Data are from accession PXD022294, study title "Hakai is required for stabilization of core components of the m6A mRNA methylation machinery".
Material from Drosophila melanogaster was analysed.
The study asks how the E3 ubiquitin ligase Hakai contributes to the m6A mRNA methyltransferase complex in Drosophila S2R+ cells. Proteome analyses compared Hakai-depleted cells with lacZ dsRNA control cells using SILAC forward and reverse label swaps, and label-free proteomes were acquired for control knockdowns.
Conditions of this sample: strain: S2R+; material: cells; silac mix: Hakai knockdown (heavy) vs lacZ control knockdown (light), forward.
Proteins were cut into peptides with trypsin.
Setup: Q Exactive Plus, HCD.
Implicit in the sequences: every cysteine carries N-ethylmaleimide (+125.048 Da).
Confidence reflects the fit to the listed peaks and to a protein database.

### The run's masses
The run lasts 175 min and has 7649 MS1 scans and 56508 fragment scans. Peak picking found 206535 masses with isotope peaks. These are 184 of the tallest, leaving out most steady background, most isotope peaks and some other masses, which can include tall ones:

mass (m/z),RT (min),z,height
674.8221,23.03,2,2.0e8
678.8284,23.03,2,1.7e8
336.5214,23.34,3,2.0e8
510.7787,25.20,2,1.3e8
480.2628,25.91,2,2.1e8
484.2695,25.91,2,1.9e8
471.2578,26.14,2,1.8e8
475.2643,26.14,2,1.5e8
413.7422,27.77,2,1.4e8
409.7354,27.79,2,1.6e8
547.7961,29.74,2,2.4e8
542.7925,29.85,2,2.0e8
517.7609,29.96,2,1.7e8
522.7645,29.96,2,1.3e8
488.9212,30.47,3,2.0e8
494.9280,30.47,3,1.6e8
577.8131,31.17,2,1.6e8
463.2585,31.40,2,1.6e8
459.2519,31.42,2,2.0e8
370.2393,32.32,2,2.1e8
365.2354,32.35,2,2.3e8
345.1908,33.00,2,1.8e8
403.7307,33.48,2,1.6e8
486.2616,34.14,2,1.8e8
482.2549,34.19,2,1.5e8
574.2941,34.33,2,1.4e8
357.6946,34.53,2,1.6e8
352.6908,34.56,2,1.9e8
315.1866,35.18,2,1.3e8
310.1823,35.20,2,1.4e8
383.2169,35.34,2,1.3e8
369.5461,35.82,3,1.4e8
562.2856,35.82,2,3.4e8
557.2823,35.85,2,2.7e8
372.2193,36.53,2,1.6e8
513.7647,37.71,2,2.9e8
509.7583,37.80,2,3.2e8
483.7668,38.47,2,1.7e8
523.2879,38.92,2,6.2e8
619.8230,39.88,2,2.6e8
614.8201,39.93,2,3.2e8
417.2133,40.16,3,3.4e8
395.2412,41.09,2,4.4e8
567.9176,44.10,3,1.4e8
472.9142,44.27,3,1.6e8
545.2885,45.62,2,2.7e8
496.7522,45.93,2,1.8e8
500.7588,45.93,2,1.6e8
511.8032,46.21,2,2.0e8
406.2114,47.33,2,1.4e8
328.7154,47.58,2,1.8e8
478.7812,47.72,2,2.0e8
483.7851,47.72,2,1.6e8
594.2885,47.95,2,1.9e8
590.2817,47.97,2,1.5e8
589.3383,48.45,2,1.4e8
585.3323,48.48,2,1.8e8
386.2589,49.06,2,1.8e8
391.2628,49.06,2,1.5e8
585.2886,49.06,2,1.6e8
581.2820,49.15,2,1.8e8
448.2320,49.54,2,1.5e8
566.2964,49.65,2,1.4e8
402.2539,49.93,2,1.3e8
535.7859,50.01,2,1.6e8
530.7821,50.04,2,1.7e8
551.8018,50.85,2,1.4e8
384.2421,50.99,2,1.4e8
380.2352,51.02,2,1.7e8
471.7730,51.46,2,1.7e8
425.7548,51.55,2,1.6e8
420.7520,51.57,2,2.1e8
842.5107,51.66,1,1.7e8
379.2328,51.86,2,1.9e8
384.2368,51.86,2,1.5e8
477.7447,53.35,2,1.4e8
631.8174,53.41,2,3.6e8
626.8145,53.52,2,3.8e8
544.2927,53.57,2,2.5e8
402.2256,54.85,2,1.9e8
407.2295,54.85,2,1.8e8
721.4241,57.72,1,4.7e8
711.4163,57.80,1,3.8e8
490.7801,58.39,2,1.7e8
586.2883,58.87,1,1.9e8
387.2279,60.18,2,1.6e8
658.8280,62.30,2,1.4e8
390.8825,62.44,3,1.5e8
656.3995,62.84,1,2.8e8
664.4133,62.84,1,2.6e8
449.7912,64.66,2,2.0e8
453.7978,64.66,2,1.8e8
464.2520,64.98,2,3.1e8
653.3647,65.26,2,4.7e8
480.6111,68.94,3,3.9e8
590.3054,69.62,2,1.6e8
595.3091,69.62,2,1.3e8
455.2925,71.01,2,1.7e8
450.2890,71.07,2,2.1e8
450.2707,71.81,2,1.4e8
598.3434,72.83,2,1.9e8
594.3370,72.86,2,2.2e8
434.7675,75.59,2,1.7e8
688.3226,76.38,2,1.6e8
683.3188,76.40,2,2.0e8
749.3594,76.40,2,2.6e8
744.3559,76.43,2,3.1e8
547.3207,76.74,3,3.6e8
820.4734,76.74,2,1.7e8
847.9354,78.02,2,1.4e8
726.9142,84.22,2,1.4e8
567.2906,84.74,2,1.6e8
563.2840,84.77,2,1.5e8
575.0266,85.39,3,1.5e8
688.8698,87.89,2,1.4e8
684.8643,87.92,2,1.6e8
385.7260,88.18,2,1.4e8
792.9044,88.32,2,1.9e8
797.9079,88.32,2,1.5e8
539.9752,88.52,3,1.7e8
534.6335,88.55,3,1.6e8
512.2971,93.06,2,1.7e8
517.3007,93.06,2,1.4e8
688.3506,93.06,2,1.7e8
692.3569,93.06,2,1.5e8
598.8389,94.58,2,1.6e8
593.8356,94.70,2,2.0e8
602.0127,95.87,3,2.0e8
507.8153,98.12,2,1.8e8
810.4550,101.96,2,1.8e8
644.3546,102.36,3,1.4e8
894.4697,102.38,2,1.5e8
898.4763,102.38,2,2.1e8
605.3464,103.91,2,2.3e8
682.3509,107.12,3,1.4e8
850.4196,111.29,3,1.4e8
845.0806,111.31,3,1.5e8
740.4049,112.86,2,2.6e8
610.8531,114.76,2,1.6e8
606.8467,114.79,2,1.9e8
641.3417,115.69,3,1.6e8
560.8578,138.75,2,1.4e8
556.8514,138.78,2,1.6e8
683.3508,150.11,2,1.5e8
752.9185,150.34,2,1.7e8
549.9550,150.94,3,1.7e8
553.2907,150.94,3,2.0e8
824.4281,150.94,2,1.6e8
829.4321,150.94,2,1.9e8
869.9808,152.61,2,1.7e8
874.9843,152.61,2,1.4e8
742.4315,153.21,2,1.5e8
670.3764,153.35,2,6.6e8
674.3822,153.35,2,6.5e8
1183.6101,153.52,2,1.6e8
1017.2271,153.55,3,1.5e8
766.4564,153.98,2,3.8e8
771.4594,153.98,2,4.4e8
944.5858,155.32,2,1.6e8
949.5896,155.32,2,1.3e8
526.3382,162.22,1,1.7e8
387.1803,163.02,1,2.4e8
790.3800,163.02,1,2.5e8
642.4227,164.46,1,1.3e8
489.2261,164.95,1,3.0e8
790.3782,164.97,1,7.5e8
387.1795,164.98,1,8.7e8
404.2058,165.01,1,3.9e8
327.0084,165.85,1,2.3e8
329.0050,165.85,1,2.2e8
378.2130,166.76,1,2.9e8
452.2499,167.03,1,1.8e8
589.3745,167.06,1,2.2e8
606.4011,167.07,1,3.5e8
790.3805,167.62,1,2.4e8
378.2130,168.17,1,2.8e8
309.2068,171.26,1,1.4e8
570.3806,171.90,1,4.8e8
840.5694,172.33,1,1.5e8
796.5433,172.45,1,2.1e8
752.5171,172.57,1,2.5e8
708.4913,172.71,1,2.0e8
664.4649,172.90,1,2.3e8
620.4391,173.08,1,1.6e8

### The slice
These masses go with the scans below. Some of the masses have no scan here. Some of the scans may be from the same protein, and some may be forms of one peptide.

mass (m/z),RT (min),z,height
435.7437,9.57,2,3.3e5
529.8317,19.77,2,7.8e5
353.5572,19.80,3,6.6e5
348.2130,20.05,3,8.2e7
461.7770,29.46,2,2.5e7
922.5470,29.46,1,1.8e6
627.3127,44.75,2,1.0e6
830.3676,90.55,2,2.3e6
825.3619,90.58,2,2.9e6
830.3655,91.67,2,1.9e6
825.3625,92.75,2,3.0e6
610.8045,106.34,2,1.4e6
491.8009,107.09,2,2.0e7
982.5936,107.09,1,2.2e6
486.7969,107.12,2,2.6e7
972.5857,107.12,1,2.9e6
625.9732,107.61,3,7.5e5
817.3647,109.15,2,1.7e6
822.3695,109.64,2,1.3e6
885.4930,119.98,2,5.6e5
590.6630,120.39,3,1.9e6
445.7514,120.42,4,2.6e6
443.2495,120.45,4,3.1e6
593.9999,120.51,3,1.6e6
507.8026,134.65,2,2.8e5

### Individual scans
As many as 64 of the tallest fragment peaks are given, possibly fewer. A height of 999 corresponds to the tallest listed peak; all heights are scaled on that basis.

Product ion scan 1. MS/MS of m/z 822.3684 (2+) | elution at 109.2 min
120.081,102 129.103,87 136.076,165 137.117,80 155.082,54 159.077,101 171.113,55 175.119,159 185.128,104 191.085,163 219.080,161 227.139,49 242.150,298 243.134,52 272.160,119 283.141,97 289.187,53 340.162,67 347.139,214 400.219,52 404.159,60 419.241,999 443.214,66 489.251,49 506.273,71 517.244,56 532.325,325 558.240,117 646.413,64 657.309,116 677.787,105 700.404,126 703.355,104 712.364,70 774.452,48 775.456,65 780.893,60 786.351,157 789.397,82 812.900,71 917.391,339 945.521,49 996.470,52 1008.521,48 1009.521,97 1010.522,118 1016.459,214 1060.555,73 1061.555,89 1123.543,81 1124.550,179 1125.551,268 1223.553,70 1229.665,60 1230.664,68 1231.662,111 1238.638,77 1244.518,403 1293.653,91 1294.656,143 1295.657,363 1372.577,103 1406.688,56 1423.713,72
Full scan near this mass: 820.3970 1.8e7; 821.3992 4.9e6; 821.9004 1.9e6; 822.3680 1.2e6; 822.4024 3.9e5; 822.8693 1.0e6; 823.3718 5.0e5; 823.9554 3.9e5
What it could be:
1. SALQCVMEVDEER(+10.01) (confident)
Fragment matches: y1 at 185.128 | y3 at 443.214 | y4 at 558.240 | y5 at 657.309 | y6 at 786.351 | y7 at 917.391 | y8 at 1016.459 | y9 at 1244.518 | y10 at 1372.577 | b2 at 159.077 | b3 at 272.160 | b4 at 400.219 | y10-H2O++ at 677.787

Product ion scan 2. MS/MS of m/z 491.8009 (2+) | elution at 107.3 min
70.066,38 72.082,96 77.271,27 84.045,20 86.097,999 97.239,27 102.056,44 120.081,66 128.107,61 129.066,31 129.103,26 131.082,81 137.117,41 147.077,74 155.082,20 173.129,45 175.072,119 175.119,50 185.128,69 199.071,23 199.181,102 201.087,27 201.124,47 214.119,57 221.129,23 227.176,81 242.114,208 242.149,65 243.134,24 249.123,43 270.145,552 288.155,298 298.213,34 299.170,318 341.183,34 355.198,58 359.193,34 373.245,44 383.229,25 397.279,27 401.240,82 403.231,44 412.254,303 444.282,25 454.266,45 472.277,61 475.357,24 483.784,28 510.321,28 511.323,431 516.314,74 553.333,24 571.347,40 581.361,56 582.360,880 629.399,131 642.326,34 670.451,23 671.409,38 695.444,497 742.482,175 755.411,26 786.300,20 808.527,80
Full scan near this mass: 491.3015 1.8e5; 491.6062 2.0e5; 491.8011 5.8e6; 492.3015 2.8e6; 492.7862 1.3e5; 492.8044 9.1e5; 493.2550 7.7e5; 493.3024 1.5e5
What it could be:
1. SSLLAVLGGR(+10.01) (confident)
Fragment matches: y1 at 185.128 | y2 at 242.149 | y3 at 299.170 | y4 at 412.254 | y5 at 511.323 | y6 at 582.360 | y7 at 695.444 | y8 at 808.527 | b2 at 175.072 | b3 at 288.155 | b4 at 401.240 | b5 at 472.277 | b6 at 571.347 | b3-H2O at 270.145 | b4-H2O at 383.229 | b5-H2O at 454.266 | b6-H2O at 553.333 | a2 at 147.077 | a4 at 373.245 | a5 at 444.282 | internal SL-CO at 173.129 | internal LL-CO at 199.181 | internal SL at 201.124 | internal LL at 227.176 | internal LLA at 298.213 | internal LLAV at 397.279 | imm V at 72.082 | imm L/I at 86.097

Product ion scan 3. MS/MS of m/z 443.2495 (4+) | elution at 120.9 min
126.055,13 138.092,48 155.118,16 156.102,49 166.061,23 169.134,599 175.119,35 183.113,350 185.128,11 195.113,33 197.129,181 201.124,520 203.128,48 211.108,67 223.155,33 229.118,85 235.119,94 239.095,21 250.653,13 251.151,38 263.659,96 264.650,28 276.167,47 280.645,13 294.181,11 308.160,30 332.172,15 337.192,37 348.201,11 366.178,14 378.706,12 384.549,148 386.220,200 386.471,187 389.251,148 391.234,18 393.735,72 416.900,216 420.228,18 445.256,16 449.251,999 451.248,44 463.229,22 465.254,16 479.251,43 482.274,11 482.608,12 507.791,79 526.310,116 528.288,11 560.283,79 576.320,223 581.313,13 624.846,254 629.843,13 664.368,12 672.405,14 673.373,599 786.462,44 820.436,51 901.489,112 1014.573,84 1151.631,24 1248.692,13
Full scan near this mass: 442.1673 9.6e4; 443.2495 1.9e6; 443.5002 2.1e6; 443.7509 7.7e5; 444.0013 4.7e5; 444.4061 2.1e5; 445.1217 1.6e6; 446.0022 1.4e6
What it could be:
1. EVPVPPHIDIFHLTR (confident)
Fragment matches: y1 at 175.119 | y2 at 276.167 | y3 at 389.251 | y4 at 526.310 | y4++ at 263.659 | y5 at 673.373 | y5++ at 337.192 | y6 at 786.462 | y6++ at 393.735 | y7 at 901.489 | y7++ at 451.248 | y8 at 1014.573 | y8++ at 507.791 | y9 at 1151.631 | y9++ at 576.320 | y9+++ at 384.549 | y10 at 1248.692 | y10++ at 624.846 | y10+++ at 416.900 | y11+++ at 449.251 | y12+++ at 482.274 | y13++++ at 386.220 | b2 at 229.118 | b7++ at 378.706 | y11-H2O++ at 664.368 | b2-H2O at 211.108 | b3-H2O at 308.160 | a2 at 201.124 | internal VP-CO at 169.134 | internal PP at 195.113 | internal VP at 197.129 | internal HI-CO at 223.155 | internal PH at 235.119 | internal HI at 251.151 | internal PVP at 294.181 | internal PPH at 332.172 | internal PHI at 348.201 | internal HID at 366.178 | internal PVPP at 391.234 | internal PPHI at 445.256 | internal PHID at 463.229 | internal PPHID at 560.283 | y13++++ isotope at 386.471 | y12+++ isotope at 482.608

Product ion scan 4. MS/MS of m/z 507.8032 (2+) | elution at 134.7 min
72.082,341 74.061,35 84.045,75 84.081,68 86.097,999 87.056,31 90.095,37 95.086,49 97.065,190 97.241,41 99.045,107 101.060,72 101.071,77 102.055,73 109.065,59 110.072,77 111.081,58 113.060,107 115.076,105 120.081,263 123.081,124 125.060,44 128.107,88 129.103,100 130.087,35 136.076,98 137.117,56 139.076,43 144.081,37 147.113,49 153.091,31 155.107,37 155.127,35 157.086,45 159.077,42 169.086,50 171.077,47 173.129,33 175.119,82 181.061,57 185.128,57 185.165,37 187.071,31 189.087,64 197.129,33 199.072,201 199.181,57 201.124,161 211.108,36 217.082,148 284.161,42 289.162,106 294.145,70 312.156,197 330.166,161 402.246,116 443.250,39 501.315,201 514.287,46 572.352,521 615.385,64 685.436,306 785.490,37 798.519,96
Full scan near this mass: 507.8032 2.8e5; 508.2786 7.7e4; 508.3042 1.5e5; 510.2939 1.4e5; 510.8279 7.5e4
What it could be:
1. (+42.01)-SSLLAVLGGR (probable)
Fragment matches: y1 at 175.119 | y3 at 289.162 | y4 at 402.246 | y5 at 501.315 | y6 at 572.352 | y7 at 685.436 | y8 at 798.519 | b2 at 217.082 | b3 at 330.166 | b4 at 443.250 | b5 at 514.287 | b2-H2O at 199.072 | b3-H2O at 312.156 | a1 at 102.055 | a2 at 189.087 | internal SL-CO at 173.129 | internal LA at 185.128 | internal SL at 201.124 | imm V at 72.082 | imm L/I at 86.097

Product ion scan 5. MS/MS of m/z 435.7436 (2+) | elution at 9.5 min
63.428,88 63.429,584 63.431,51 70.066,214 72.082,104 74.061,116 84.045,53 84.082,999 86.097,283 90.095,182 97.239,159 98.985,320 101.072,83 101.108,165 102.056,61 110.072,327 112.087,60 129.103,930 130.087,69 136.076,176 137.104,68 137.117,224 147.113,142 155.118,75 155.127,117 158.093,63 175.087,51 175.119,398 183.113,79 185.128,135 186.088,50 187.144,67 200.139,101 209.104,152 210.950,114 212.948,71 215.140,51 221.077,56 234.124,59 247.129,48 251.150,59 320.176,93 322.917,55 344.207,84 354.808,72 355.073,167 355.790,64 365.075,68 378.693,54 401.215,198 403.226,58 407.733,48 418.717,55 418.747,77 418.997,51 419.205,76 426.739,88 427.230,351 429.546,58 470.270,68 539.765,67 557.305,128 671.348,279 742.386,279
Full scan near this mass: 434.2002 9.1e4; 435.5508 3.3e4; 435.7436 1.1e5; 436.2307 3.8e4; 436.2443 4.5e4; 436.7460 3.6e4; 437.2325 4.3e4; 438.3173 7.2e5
What it could be:
1. KANGVPER (probable)
Fragment matches: y1 at 175.119 | y3 at 401.215 | y5 at 557.305 | y6 at 671.348 | y7 at 742.386 | b2 at 200.139 | b5 at 470.270 | y1-NH3 at 158.093 | b2-NH3 at 183.113 | a1 at 101.108 | p-H2O++ at 426.739 | p-NH3++ at 427.230 | imm P at 70.066 | imm V at 72.082 | imm E-H2O at 84.045 | imm K-NH3 at 84.082 | imm E at 102.056 | imm R-NH3 at 112.087

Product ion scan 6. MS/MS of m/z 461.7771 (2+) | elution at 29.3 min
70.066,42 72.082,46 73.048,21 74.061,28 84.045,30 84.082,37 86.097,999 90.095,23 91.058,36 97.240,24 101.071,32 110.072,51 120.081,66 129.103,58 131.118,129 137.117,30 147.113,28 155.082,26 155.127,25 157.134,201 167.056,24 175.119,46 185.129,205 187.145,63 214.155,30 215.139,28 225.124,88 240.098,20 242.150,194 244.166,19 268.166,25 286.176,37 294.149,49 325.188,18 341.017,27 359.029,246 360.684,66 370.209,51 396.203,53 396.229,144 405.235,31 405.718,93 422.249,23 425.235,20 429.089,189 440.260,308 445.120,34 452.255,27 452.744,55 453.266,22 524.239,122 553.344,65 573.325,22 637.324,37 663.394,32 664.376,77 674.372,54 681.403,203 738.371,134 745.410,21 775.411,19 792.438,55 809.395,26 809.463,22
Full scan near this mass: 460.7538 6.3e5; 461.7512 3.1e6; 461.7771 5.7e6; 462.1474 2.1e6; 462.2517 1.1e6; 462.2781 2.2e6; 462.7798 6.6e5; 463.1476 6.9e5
What it could be:
1. IQQIPSTK(+8.01) (confident)
Fragment matches: y1 at 155.127 | y4 at 440.260 | y5 at 553.344 | y6 at 681.403 | y7 at 809.463 | y7++ at 405.235 | b2 at 242.150 | b3 at 370.209 | y1-H2O at 137.117 | y4-H2O at 422.249 | y6-H2O at 663.394 | y6-NH3 at 664.376 | y7-NH3 at 792.438 | y7-H2O++ at 396.229 | b2-NH3 at 225.124 | a2 at 214.155 | p-NH3++ at 453.266 | imm P at 70.066 | imm T at 74.061 | imm Q-NH3 at 84.045 | imm L/I at 86.097 | imm Q at 101.071

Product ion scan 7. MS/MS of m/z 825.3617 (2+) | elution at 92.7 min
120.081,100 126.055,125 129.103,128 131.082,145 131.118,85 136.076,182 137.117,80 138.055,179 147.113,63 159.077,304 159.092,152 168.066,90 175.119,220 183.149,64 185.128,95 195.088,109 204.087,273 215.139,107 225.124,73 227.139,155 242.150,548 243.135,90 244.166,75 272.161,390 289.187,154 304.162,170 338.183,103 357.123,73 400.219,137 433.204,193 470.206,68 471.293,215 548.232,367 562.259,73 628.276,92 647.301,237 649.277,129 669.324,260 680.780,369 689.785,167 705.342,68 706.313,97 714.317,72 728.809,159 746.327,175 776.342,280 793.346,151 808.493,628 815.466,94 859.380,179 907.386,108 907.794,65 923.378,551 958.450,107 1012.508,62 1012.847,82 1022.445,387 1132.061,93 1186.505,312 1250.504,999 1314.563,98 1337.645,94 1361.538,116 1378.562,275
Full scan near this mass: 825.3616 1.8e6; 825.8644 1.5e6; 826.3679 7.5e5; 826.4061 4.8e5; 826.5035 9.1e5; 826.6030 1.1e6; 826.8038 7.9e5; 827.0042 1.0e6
Compared with scan 1, this peptide measures about 5.99 Da heavier. The peaks in common include that scan's b2, b3 and b4. Moved by the same mass: scan 1's y7 to 923.378, y8 to 1022.445, y9 to 1250.504, y10 to 1378.562.
What it could be:
1. SALQCVM(+15.99)EVDEER (confident)
Fragment matches: y1 at 175.119 | y2 at 304.162 | y3 at 433.204 | y4 at 548.232 | y5 at 647.301 | y6 at 776.342 | y7 at 923.378 | y8 at 1022.445 | y9 at 1250.504 | y10 at 1378.562 | y10++ at 689.785 | y11++ at 746.327 | b2 at 159.077 | b3 at 272.161 | b4 at 400.219 | b5 at 628.276 | y7-CH4SO at 859.380 | y8-CH4SO at 958.450 | y9-CH4SO at 1186.505 | y10-CH4SO at 1314.563 | y10-NH3 at 1361.538 | y10-H2O++ at 680.780 | a2 at 131.082 | a3 at 244.166 | internal AL at 185.128 | internal LQ at 242.150 | internal QC at 357.123 | internal LQC at 470.206

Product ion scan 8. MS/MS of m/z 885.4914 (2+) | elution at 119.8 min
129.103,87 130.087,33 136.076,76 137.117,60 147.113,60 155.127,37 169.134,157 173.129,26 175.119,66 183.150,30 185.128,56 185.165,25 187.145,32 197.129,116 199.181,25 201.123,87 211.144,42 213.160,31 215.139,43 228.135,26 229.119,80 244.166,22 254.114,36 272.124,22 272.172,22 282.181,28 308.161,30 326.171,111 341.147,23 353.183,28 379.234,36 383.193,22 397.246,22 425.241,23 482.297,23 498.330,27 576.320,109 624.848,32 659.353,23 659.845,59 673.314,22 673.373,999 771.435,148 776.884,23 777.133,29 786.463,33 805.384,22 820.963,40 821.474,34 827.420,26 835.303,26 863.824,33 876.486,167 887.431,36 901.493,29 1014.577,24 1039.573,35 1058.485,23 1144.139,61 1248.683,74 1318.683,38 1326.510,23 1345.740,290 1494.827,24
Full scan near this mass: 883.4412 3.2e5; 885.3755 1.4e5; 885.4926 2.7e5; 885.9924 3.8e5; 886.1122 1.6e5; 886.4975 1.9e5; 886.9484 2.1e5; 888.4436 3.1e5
The same neutral mass as scan 3, at another charge. The peaks in common include scan 3's y1, y5, y6, y7, y8, y9++, y10 and y10++.
What it could be:
1. EVPVPPHIDIFHLTR (confident)
Fragment matches: y1 at 175.119 | y5 at 673.373 | y6 at 786.463 | y7 at 901.493 | y8 at 1014.577 | y9++ at 576.320 | y10 at 1248.683 | y10++ at 624.848 | y11 at 1345.740 | y13++ at 771.435 | y14++ at 820.963 | b2 at 229.119 | b3 at 326.171 | b4 at 425.241 | b3-H2O at 308.161 | a2 at 201.123 | a4 at 397.246 | p-H2O++ at 876.486 | internal VP-CO at 169.134 | internal LT-CO at 187.145 | internal VP at 197.129 | internal LT at 215.139

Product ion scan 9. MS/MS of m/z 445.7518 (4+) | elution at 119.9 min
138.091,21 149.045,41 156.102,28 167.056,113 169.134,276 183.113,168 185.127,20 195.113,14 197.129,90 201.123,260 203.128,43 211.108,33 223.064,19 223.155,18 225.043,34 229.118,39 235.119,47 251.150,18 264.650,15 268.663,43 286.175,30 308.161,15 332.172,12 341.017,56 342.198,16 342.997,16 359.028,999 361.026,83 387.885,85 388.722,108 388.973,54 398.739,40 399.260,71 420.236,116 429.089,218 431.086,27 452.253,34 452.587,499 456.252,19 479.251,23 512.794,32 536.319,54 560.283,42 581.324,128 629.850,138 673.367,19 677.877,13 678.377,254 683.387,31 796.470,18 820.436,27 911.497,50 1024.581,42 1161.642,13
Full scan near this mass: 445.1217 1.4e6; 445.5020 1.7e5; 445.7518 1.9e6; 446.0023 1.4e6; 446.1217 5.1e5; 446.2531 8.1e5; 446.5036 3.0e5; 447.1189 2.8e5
Relative to scan 3, this peptide measures about 10.01 Da heavier. Recurring here: that scan's b2. Shifted by that mass, divided by the ion's charge: that scan's y1 to 185.127, y2 to 286.175, y3 to 399.260, y4 to 536.319, y4++ to 268.663.
What it could be:
1. EVPVPPHIDIFHLTR(+10.01) (confident)
Fragment matches: y1 at 185.127 | y2 at 286.175 | y3 at 399.260 | y4 at 536.319 | y4++ at 268.663 | y5 at 683.387 | y5++ at 342.198 | y6 at 796.470 | y6++ at 398.739 | y7 at 911.497 | y7++ at 456.252 | y8 at 1024.581 | y8++ at 512.794 | y9 at 1161.642 | y9++ at 581.324 | y9+++ at 387.885 | y10++ at 629.850 | y10+++ at 420.236 | y11++ at 678.377 | y11+++ at 452.587 | y13++++ at 388.722 | b2 at 229.118 | b2-H2O at 211.108 | b3-H2O at 308.161 | a2 at 201.123 | internal VP-CO at 169.134 | internal PP at 195.113 | internal VP at 197.129 | internal HI-CO at 223.155 | internal PH at 235.119 | internal HI at 251.150 | internal PPH at 332.172 | internal PPHID at 560.283 | internal PPHIDI at 673.367 | y13++++ isotope at 388.973

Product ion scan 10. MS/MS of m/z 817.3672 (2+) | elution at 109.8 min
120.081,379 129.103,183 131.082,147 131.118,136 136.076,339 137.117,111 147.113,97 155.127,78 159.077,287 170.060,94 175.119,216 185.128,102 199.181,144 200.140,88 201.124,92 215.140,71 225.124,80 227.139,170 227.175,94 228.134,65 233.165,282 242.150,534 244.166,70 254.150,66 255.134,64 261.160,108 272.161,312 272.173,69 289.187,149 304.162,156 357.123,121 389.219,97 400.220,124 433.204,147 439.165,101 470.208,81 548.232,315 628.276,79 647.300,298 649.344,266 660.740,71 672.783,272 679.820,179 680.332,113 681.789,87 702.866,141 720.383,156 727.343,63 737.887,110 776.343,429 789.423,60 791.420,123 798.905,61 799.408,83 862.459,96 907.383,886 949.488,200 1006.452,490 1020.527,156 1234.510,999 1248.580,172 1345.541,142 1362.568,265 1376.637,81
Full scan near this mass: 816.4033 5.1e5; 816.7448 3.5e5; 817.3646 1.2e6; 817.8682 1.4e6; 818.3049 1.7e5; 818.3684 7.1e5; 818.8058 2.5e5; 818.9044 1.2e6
Relative to scan 1, this peptide measures about 10.00 Da lighter. Shared peaks include that scan's b2, b3 and b4. Moved by the same mass: scan 1's y1 to 175.119, y3 to 433.204, y4 to 548.232, y5 to 647.300, y6 to 776.343.
What it could be:
1. SALQCVMEVDEER (confident)
Fragment matches: y1 at 175.119 | y2 at 304.162 | y3 at 433.204 | y4 at 548.232 | y5 at 647.300 | y6 at 776.343 | y7 at 907.383 | y8 at 1006.452 | y9 at 1234.510 | y10 at 1362.568 | y10++ at 681.789 | b2 at 159.077 | b3 at 272.161 | b4 at 400.220 | b5 at 628.276 | b6 at 727.343 | y10-NH3 at 1345.541 | y10-H2O++ at 672.783 | b3-H2O at 254.150 | a2 at 131.082 | a3 at 244.166 | internal AL at 185.128 | internal LQ at 242.150 | internal QC at 357.123 | internal LQC at 470.208

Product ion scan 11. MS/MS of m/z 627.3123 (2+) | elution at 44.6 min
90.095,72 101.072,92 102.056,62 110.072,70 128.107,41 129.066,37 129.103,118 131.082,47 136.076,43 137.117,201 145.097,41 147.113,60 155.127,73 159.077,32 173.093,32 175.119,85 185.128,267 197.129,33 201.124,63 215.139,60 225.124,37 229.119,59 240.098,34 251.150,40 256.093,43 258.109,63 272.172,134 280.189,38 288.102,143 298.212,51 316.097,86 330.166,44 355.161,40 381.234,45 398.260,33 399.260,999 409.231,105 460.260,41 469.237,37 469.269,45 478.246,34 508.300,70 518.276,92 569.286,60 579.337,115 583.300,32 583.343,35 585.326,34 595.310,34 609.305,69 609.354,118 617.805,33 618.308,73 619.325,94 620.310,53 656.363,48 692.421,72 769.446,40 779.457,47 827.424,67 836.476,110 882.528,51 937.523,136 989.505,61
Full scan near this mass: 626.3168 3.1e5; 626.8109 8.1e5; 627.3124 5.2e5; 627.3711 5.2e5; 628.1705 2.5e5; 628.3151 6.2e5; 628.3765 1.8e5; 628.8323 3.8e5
What it could be:
1. SCTGSLAVHPR with an M+1 precursor (confident)
Fragment matches: y1 at 175.119 | y2 at 272.172 | y3 at 409.231 | y4 at 508.300 | y5 at 579.337 | y6 at 692.421 | y7 at 779.457 | y8 at 836.476 | y9 at 937.523 | y9++ at 469.269 | b2 at 316.097 | y9-H2O++ at 460.260 | a2 at 288.102 | p-H2O++ at 617.805 | imm H at 110.072 | p-H2O++ isotope at 618.308

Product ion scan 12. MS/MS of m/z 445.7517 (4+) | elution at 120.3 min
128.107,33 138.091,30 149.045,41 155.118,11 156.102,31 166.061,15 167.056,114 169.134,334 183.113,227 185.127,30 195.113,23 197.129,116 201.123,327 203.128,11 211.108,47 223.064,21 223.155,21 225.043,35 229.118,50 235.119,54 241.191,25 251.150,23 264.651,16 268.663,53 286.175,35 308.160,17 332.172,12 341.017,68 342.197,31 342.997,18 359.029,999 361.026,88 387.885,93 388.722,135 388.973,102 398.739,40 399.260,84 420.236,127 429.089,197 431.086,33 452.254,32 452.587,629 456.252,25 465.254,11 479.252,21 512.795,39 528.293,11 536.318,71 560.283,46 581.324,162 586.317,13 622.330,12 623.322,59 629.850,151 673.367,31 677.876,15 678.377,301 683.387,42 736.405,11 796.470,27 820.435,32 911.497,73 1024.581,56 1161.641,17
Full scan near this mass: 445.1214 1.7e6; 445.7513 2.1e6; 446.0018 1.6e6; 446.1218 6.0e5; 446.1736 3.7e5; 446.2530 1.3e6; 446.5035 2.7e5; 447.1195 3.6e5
The same precursor as scan 9 and at about the same time. Recurring here: scan 9's y9, y9++, y9+++, y10++, y10+++, y11++, y11+++ and y13++++.
What it could be:
1. EVPVPPHIDIFHLTR(+10.01) (confident)
Fragment matches: y1 at 185.127 | y2 at 286.175 | y3 at 399.260 | y4 at 536.318 | y4++ at 268.663 | y5 at 683.387 | y5++ at 342.197 | y6 at 796.470 | y6++ at 398.739 | y7 at 911.497 | y7++ at 456.252 | y8 at 1024.581 | y8++ at 512.795 | y9 at 1161.641 | y9++ at 581.324 | y9+++ at 387.885 | y10++ at 629.850 | y10+++ at 420.236 | y11++ at 678.377 | y11+++ at 452.587 | y13++++ at 388.722 | b2 at 229.118 | b2-H2O at 211.108 | b3-H2O at 308.160 | a2 at 201.123 | internal VP-CO at 169.134 | internal PP at 195.113 | internal VP at 197.129 | internal HI-CO at 223.155 | internal PH at 235.119 | internal HI at 251.150 | internal PPH at 332.172 | internal PVPPH at 528.293 | internal PPHID at 560.283 | internal PPHIDI at 673.367 | y13++++ isotope at 388.973

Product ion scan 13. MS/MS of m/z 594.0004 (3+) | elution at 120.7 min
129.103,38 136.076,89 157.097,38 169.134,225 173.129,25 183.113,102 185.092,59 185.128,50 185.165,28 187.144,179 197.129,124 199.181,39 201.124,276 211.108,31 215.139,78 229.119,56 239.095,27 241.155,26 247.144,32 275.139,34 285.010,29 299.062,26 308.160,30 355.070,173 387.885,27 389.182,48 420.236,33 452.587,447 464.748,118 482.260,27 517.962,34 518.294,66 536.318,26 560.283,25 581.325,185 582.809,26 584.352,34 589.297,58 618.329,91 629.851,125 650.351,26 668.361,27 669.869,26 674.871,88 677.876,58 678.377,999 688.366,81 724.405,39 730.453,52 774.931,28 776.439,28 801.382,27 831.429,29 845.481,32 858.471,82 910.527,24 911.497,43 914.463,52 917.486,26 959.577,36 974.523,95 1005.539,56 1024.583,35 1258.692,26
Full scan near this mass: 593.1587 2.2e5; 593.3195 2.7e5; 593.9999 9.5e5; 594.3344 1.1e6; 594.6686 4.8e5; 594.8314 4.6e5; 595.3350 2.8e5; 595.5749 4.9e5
The same neutral mass as scan 9, in a different charge state. Recurring here: that scan's b2, y1, y4, y7, y8, y9++, y10++ and y11++.
What it could be:
1. EVPVPPHIDIFHLTR(+10.01) (confident)
Fragment matches: y1 at 185.128 | y4 at 536.318 | y7 at 911.497 | y8 at 1024.583 | y9++ at 581.325 | y10 at 1258.692 | y10++ at 629.851 | y11++ at 678.377 | y13++ at 776.439 | y13+++ at 517.962 | b2 at 229.119 | y11-NH3++ at 669.869 | b2-H2O at 211.108 | b3-H2O at 308.160 | a2 at 201.124 | internal PPHID at 560.283

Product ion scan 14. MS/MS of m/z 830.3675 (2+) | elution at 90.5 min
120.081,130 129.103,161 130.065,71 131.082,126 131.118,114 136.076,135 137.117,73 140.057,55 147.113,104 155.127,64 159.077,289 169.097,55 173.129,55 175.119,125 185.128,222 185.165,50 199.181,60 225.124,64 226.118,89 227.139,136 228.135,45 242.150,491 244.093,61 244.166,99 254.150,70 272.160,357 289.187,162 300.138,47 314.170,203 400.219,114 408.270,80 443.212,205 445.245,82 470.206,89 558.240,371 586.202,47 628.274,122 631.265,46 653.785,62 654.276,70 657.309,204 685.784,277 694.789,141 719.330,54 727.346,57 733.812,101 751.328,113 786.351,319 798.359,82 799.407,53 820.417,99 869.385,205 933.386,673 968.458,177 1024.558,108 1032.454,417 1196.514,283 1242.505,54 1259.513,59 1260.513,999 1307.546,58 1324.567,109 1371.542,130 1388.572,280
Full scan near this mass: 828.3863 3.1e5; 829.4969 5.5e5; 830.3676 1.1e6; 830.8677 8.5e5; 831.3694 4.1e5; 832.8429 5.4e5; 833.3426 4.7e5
Compared with scan 7, this peptide measures about 10.01 Da heavier. Shared peaks include scan 7's b2, b3, b4 and b5. Shifted by that mass: that scan's y1 to 185.128, y2 to 314.170, y3 to 443.212, y4 to 558.240, y5 to 657.309.
What it could be:
1. SALQCVM(+15.99)EVDEER(+10.01) (confident)
Fragment matches: y1 at 185.128 | y2 at 314.170 | y3 at 443.212 | y4 at 558.240 | y5 at 657.309 | y6 at 786.351 | y7 at 933.386 | y8 at 1032.454 | y9 at 1260.513 | y10 at 1388.572 | y10++ at 694.789 | y11++ at 751.328 | b2 at 159.077 | b3 at 272.160 | b4 at 400.219 | b5 at 628.274 | b6 at 727.346 | y7-CH4SO at 869.385 | y8-CH4SO at 968.458 | y9-CH4SO at 1196.514 | y9-H2O at 1242.505 | y10-CH4SO at 1324.567 | y10-NH3 at 1371.542 | y10-H2O++ at 685.784 | y11-CH4SO++ at 719.330 | b3-H2O at 254.150 | a2 at 131.082 | a3 at 244.166 | internal LQ at 242.150 | internal LQC at 470.206

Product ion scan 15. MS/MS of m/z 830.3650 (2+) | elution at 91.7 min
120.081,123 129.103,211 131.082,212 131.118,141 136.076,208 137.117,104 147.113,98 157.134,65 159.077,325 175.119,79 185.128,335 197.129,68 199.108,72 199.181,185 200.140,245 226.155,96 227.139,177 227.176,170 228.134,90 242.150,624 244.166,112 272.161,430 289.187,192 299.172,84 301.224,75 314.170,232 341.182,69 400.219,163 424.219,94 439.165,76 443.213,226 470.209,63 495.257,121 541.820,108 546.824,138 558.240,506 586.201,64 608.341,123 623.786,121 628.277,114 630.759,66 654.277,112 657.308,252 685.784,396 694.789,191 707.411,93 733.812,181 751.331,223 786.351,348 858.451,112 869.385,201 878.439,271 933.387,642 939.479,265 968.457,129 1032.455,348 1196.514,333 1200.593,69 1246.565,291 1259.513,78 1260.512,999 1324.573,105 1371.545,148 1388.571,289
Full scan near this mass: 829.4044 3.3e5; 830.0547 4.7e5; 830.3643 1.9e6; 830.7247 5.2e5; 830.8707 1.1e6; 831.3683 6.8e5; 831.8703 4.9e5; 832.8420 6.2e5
The same precursor as scan 14. Recurring here: that scan's y5, y6, y7, y8, y9, y10, y10++ and y11++.
What it could be:
1. SALQCVM(+15.99)EVDEER(+10.01) (confident)
Fragment matches: y1 at 185.128 | y2 at 314.170 | y3 at 443.213 | y4 at 558.240 | y5 at 657.308 | y6 at 786.351 | y7 at 933.387 | y8 at 1032.455 | y9 at 1260.512 | y9++ at 630.759 | y10 at 1388.571 | y10++ at 694.789 | y11++ at 751.331 | b2 at 159.077 | b3 at 272.161 | b4 at 400.219 | b5 at 628.277 | y7-CH4SO at 869.385 | y8-CH4SO at 968.457 | y9-CH4SO at 1196.514 | y10-CH4SO at 1324.573 | y10-NH3 at 1371.545 | y10-H2O++ at 685.784 | a2 at 131.082 | a3 at 244.166 | internal LQ at 242.150 | internal LQC at 470.209

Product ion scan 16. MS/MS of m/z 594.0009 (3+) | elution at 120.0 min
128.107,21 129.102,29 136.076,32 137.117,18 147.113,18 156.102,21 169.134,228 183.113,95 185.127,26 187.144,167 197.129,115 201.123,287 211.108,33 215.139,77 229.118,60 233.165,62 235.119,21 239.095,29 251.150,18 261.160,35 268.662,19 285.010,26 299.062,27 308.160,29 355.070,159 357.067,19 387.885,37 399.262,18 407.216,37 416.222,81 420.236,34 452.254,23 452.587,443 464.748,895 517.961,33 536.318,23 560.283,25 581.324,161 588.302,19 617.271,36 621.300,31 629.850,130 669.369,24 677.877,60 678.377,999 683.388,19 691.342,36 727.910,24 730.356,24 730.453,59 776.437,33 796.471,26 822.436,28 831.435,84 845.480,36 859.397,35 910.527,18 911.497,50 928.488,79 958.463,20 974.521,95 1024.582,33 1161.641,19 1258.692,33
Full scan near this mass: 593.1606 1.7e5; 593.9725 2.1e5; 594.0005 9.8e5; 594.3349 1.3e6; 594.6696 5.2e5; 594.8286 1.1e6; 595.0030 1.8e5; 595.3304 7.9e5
The same precursor as scan 13. Recurring here: scan 13's y7, y8, y9++, y10, y10++, y11++, y13++ and y13+++.
What it could be:
1. EVPVPPHIDIFHLTR(+10.01) (confident)
Fragment matches: y1 at 185.127 | y3 at 399.262 | y4 at 536.318 | y4++ at 268.662 | y5 at 683.388 | y6 at 796.471 | y7 at 911.497 | y8 at 1024.582 | y9 at 1161.641 | y9++ at 581.324 | y10 at 1258.692 | y10++ at 629.850 | y11++ at 678.377 | y12++ at 727.910 | y13++ at 776.437 | y13+++ at 517.961 | b2 at 229.118 | y11-H2O++ at 669.369 | b2-H2O at 211.108 | b3-H2O at 308.160 | a2 at 201.123 | internal PPHID at 560.283

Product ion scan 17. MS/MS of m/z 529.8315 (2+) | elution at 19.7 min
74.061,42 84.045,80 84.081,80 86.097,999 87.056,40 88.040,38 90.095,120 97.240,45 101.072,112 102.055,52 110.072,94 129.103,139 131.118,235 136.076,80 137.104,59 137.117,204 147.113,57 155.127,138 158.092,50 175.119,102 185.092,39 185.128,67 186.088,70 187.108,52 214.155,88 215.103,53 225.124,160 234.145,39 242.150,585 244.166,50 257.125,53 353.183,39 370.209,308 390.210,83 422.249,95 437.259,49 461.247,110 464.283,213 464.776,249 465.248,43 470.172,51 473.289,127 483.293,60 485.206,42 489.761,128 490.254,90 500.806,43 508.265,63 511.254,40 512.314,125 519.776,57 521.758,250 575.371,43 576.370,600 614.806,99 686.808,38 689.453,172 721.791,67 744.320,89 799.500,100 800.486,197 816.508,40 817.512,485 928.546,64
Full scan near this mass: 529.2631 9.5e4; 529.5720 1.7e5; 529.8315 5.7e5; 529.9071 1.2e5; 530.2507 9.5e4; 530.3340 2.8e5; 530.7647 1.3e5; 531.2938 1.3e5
Relative to scan 6, the neutral mass is about 136.11 Da heavier. Recurring here: scan 6's b2, b3 and y1. Moved by the same mass, divided by the ion's charge: scan 6's y4 to 576.370 (y5 here), y5 to 689.453 (y6 here), y6 to 817.512 (y7 here), y7++ to 473.289 (y8++ here).
What it could be:
1. IQQIPSTK(+8.01)K(+8.01) (confident)
Fragment matches: y1 at 155.127 | y5 at 576.370 | y6 at 689.453 | y7 at 817.512 | y8++ at 473.289 | b2 at 242.150 | b3 at 370.209 | b4 at 483.293 | y1-H2O at 137.117 | y7-H2O at 799.500 | y7-NH3 at 800.486 | y8-NH3 at 928.546 | y8-H2O++ at 464.283 | y8-NH3++ at 464.776 | b2-NH3 at 225.124 | b3-NH3 at 353.183 | a2 at 214.155 | internal PS at 185.092 | internal QQ at 257.125 | internal PSTK(+8.01) at 422.249 | imm T at 74.061 | imm Q-NH3 at 84.045 | imm L/I at 86.097 | imm Q at 101.072

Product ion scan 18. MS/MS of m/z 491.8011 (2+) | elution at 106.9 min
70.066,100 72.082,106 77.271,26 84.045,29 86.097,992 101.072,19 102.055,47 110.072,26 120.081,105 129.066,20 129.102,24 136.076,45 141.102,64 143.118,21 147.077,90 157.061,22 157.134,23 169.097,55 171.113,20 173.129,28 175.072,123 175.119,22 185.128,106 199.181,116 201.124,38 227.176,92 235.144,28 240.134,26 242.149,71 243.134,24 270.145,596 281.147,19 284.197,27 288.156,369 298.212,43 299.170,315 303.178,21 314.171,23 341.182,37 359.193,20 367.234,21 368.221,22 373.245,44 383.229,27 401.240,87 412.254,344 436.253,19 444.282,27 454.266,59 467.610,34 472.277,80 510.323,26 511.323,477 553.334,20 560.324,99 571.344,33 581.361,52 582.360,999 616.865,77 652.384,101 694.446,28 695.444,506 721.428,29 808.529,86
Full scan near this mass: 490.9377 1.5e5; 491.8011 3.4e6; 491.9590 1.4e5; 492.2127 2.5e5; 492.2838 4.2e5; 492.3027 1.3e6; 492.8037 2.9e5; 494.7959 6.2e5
Same precursor as scan 2 and at about the same time. Recurring here: that scan's y1, y2, y3, y4, y5, y6, y7 and y8.
What it could be:
1. SSLLAVLGGR(+10.01) (confident)
Fragment matches: y1 at 185.128 | y2 at 242.149 | y3 at 299.170 | y4 at 412.254 | y5 at 511.323 | y6 at 582.360 | y7 at 695.444 | y8 at 808.529 | b2 at 175.072 | b3 at 288.156 | b4 at 401.240 | b5 at 472.277 | b6 at 571.344 | b2-H2O at 157.061 | b3-H2O at 270.145 | b4-H2O at 383.229 | b5-H2O at 454.266 | b6-H2O at 553.334 | a2 at 147.077 | a4 at 373.245 | a5 at 444.282 | internal AV-CO at 143.118 | internal AV at 171.113 | internal SL-CO at 173.129 | internal LL-CO at 199.181 | internal SL at 201.124 | internal LL at 227.176 | internal LAV at 284.197 | internal LLA at 298.212 | imm V at 72.082 | imm L/I at 86.097

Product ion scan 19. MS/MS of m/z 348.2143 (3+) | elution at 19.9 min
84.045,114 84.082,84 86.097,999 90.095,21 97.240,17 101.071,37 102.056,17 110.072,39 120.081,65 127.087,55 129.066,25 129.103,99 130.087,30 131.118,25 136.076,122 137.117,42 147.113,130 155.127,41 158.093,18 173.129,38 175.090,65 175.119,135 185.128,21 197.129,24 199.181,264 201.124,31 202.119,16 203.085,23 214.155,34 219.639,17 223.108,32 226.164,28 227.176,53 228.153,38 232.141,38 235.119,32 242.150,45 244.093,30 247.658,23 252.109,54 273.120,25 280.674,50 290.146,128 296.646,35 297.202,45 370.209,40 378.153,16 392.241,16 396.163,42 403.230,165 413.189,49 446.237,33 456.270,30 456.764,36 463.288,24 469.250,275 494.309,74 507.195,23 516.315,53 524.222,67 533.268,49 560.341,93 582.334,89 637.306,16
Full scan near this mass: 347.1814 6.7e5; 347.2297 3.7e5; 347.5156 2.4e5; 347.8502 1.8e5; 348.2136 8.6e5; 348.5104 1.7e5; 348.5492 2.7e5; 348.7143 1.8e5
Against scan 17, the neutral mass is about 16.03 Da lighter. Recurring here: that scan's b2 and b3. Shifted by that mass: scan 17's y5 to 560.341.
What it could be:
1. IQQIPSTKK (confident)
Fragment matches: y1 at 147.113 | y4 at 463.288 | y5 at 560.341 | y5++ at 280.674 | b2 at 242.150 | b3 at 370.209 | y1-H2O at 129.103 | y1-NH3 at 130.087 | y7-H2O++ at 392.241 | y8-H2O++ at 456.270 | y8-NH3++ at 456.764 | a2 at 214.155 | imm Q-NH3 at 84.045 | imm K-NH3 at 84.082 | imm L/I at 86.097 | imm Q at 101.071

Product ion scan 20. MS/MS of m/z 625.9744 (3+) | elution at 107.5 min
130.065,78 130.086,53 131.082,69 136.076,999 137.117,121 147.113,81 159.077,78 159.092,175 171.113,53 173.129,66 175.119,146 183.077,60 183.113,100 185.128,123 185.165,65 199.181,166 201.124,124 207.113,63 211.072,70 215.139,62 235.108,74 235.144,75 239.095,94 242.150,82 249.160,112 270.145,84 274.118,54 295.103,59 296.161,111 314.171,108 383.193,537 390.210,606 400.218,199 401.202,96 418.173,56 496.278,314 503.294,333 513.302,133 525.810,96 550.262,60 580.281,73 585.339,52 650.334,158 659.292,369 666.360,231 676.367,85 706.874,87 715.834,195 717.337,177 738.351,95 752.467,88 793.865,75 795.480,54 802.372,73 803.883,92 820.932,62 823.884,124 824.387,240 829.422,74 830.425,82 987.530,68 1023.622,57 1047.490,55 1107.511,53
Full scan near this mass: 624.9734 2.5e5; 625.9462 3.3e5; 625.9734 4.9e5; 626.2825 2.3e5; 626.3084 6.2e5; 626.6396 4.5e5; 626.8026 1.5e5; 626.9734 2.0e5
What it could be:
1. SALQCVMEVDEERIK with an M+1 precursor (unlikely)
Fragment matches: y1 at 147.113 | y11++ at 738.351 | y12++ at 802.372 | b2 at 159.077 | b4 at 400.218 | y1-NH3 at 130.086 | y12-NH3++ at 793.865 | b4-NH3 at 383.193 | a2 at 131.082

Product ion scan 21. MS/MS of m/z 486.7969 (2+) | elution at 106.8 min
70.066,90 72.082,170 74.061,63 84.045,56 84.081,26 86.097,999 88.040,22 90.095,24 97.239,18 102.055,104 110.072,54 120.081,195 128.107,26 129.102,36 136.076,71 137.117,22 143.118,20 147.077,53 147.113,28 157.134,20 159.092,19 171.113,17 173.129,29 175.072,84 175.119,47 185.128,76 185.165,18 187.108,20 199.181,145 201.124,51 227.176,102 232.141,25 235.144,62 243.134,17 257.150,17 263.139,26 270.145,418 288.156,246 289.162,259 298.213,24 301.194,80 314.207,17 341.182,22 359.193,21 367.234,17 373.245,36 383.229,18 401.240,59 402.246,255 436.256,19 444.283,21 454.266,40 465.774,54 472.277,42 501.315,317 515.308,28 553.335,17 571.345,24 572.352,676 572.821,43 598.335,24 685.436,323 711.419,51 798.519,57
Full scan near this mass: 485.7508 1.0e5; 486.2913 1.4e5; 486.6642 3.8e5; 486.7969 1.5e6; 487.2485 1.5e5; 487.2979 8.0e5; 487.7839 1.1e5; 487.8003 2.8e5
Relative to scan 2, this peptide measures about 10.01 Da lighter. The peaks in common include scan 2's b2, b3, b4, b5 and b6. Moved by the same mass: scan 2's y1 to 175.119, y2 to 232.141, y3 to 289.162, y4 to 402.246, y5 to 501.315.
What it could be:
1. SSLLAVLGGR (confident)
Fragment matches: y1 at 175.119 | y2 at 232.141 | y3 at 289.162 | y4 at 402.246 | y5 at 501.315 | y6 at 572.352 | y7 at 685.436 | y8 at 798.519 | b2 at 175.072 | b3 at 288.156 | b4 at 401.240 | b5 at 472.277 | b6 at 571.345 | b3-H2O at 270.145 | b4-H2O at 383.229 | b5-H2O at 454.266 | b6-H2O at 553.335 | a2 at 147.077 | a4 at 373.245 | a5 at 444.283 | internal AV-CO at 143.118 | internal LA-CO at 157.134 | internal AV at 171.113 | internal SL-CO at 173.129 | internal LA at 185.128 | internal LL-CO at 199.181 | internal SL at 201.124 | internal LL at 227.176 | internal LLA at 298.213 | internal SLL at 314.207 | imm V at 72.082 | imm L/I at 86.097

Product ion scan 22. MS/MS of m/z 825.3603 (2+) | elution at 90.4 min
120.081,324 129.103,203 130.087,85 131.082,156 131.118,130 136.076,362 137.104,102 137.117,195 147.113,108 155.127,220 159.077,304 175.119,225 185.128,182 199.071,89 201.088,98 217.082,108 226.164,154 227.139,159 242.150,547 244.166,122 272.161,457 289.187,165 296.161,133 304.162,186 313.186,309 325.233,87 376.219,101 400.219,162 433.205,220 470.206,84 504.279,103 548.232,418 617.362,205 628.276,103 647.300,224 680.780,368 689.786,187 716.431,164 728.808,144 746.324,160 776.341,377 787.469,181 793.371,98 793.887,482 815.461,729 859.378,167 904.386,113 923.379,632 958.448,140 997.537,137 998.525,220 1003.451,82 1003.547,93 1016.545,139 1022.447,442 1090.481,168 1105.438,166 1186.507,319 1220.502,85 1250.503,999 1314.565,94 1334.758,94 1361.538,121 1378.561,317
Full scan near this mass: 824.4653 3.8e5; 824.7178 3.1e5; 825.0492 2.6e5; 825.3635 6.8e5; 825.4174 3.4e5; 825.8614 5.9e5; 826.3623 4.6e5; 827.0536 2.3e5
Same precursor as scan 7, but 2 min earlier. Shared peaks include scan 7's y5, y6, y7, y8, y9, y10, y10++ and y11++.
What it could be:
1. SALQCVM(+15.99)EVDEER (confident)
Fragment matches: y1 at 175.119 | y2 at 304.162 | y3 at 433.205 | y4 at 548.232 | y5 at 647.300 | y6 at 776.341 | y7 at 923.379 | y8 at 1022.447 | y9 at 1250.503 | y10 at 1378.561 | y10++ at 689.786 | y11++ at 746.324 | b2 at 159.077 | b3 at 272.161 | b4 at 400.219 | b5 at 628.276 | y7-CH4SO at 859.378 | y8-CH4SO at 958.448 | y9-CH4SO at 1186.507 | y10-CH4SO at 1314.565 | y10-NH3 at 1361.538 | y10-H2O++ at 680.780 | a2 at 131.082 | a3 at 244.166 | internal AL at 185.128 | internal LQ at 242.150 | internal ALQ at 313.186 | internal LQC at 470.206

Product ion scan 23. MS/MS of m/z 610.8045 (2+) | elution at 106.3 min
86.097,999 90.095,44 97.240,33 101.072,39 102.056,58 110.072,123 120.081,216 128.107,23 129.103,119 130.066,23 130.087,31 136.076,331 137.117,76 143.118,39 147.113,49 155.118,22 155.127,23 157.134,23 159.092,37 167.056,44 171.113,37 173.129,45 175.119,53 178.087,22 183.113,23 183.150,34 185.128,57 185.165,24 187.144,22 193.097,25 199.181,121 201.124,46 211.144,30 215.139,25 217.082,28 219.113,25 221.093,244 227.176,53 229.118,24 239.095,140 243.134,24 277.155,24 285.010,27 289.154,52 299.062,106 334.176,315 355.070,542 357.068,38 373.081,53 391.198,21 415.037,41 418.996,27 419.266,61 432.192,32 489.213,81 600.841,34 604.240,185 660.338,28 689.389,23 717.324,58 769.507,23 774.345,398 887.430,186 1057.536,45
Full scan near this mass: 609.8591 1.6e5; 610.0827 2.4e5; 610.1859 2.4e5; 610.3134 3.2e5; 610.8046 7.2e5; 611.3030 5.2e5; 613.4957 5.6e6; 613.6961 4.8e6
What it could be:
1. YGLIGLN(+0.98)GCGK (confident)
Fragment matches: y1 at 147.113 | y3 at 432.192 | y4 at 489.213 | y5 at 604.240 | y6 at 717.324 | y7 at 774.345 | y8 at 887.430 | y10 at 1057.536 | b2 at 221.093 | b3 at 334.176 | y1-H2O at 129.103 | y1-NH3 at 130.087 | a2 at 193.097 | internal GL-CO at 143.118 | internal GL at 171.113 | internal LI-CO at 199.181 | internal LN(+0.98)-CO at 201.124 | internal LI at 227.176 | internal LN(+0.98) at 229.118 | imm L/I at 86.097 | imm Y at 136.076

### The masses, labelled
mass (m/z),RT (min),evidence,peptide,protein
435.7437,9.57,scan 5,KANGVPER,ATP-binding cassette sub-family F member 2 (Q9VXR5)
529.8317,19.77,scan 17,IQQIPSTK(+8.01)K(+8.01),ATP-binding cassette sub-family F member 2 (Q9VXR5)
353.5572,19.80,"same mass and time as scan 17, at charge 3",IQQIPSTK(+8.01)K(+8.01),ATP-binding cassette sub-family F member 2 (Q9VXR5)
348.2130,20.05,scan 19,IQQIPSTKK,ATP-binding cassette sub-family F member 2 (Q9VXR5)
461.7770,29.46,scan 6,IQQIPSTK(+8.01),ATP-binding cassette sub-family F member 2 (Q9VXR5)
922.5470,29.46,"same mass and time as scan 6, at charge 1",IQQIPSTK(+8.01),ATP-binding cassette sub-family F member 2 (Q9VXR5)
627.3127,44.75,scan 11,SCTGSLAVHPR with an M+1 precursor,ATP-binding cassette sub-family F member 2 (Q9VXR5)
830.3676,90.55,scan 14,SALQCVM(+15.99)EVDEER(+10.01),ATP-binding cassette sub-family F member 2 (Q9VXR5)
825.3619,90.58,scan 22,SALQCVM(+15.99)EVDEER,ATP-binding cassette sub-family F member 2 (Q9VXR5)
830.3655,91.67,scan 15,SALQCVM(+15.99)EVDEER(+10.01),ATP-binding cassette sub-family F member 2 (Q9VXR5)
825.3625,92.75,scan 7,SALQCVM(+15.99)EVDEER,ATP-binding cassette sub-family F member 2 (Q9VXR5)
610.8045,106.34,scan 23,YGLIGLN(+0.98)GCGK,ATP-binding cassette sub-family F member 2 (Q9VXR5)
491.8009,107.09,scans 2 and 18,SSLLAVLGGR(+10.01),ATP-binding cassette sub-family F member 2 (Q9VXR5)
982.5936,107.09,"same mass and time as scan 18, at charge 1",SSLLAVLGGR(+10.01),ATP-binding cassette sub-family F member 2 (Q9VXR5)
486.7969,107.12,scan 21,SSLLAVLGGR,ATP-binding cassette sub-family F member 2 (Q9VXR5)
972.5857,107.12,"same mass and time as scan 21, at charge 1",SSLLAVLGGR,ATP-binding cassette sub-family F member 2 (Q9VXR5)
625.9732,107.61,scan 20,SALQCVMEVDEERIK with an M+1 precursor (only a guess),"ATP-binding cassette sub-family F member 2 (Q9VXR5), if the peptide is right"
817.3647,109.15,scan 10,SALQCVMEVDEER,ATP-binding cassette sub-family F member 2 (Q9VXR5)
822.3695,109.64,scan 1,SALQCVMEVDEER(+10.01),ATP-binding cassette sub-family F member 2 (Q9VXR5)
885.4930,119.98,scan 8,EVPVPPHIDIFHLTR,ATP-binding cassette sub-family F member 2 (Q9VXR5)
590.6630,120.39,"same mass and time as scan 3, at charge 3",EVPVPPHIDIFHLTR,ATP-binding cassette sub-family F member 2 (Q9VXR5)
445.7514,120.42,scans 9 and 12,EVPVPPHIDIFHLTR(+10.01),ATP-binding cassette sub-family F member 2 (Q9VXR5)
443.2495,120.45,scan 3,EVPVPPHIDIFHLTR,ATP-binding cassette sub-family F member 2 (Q9VXR5)
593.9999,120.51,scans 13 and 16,EVPVPPHIDIFHLTR(+10.01),ATP-binding cassette sub-family F member 2 (Q9VXR5)
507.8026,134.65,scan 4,(+42.01)-SSLLAVLGGR,ATP-binding cassette sub-family F member 2 (Q9VXR5)

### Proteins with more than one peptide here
- Scans 1, 2, 3, 4, 5, 6, 7, 8, 9, 10, 11, 12, 13, 14, 15, 16, 17, 18, 19, 21, 22 and 23: 8 peptides of ATP-binding cassette sub-family F member 2 (Dmel\CG9281, Q9VXR5). These scans cover residues 21-36, 60-70, 102-137 and 145-157 of its 611 residues. Scan 20 may belong here too.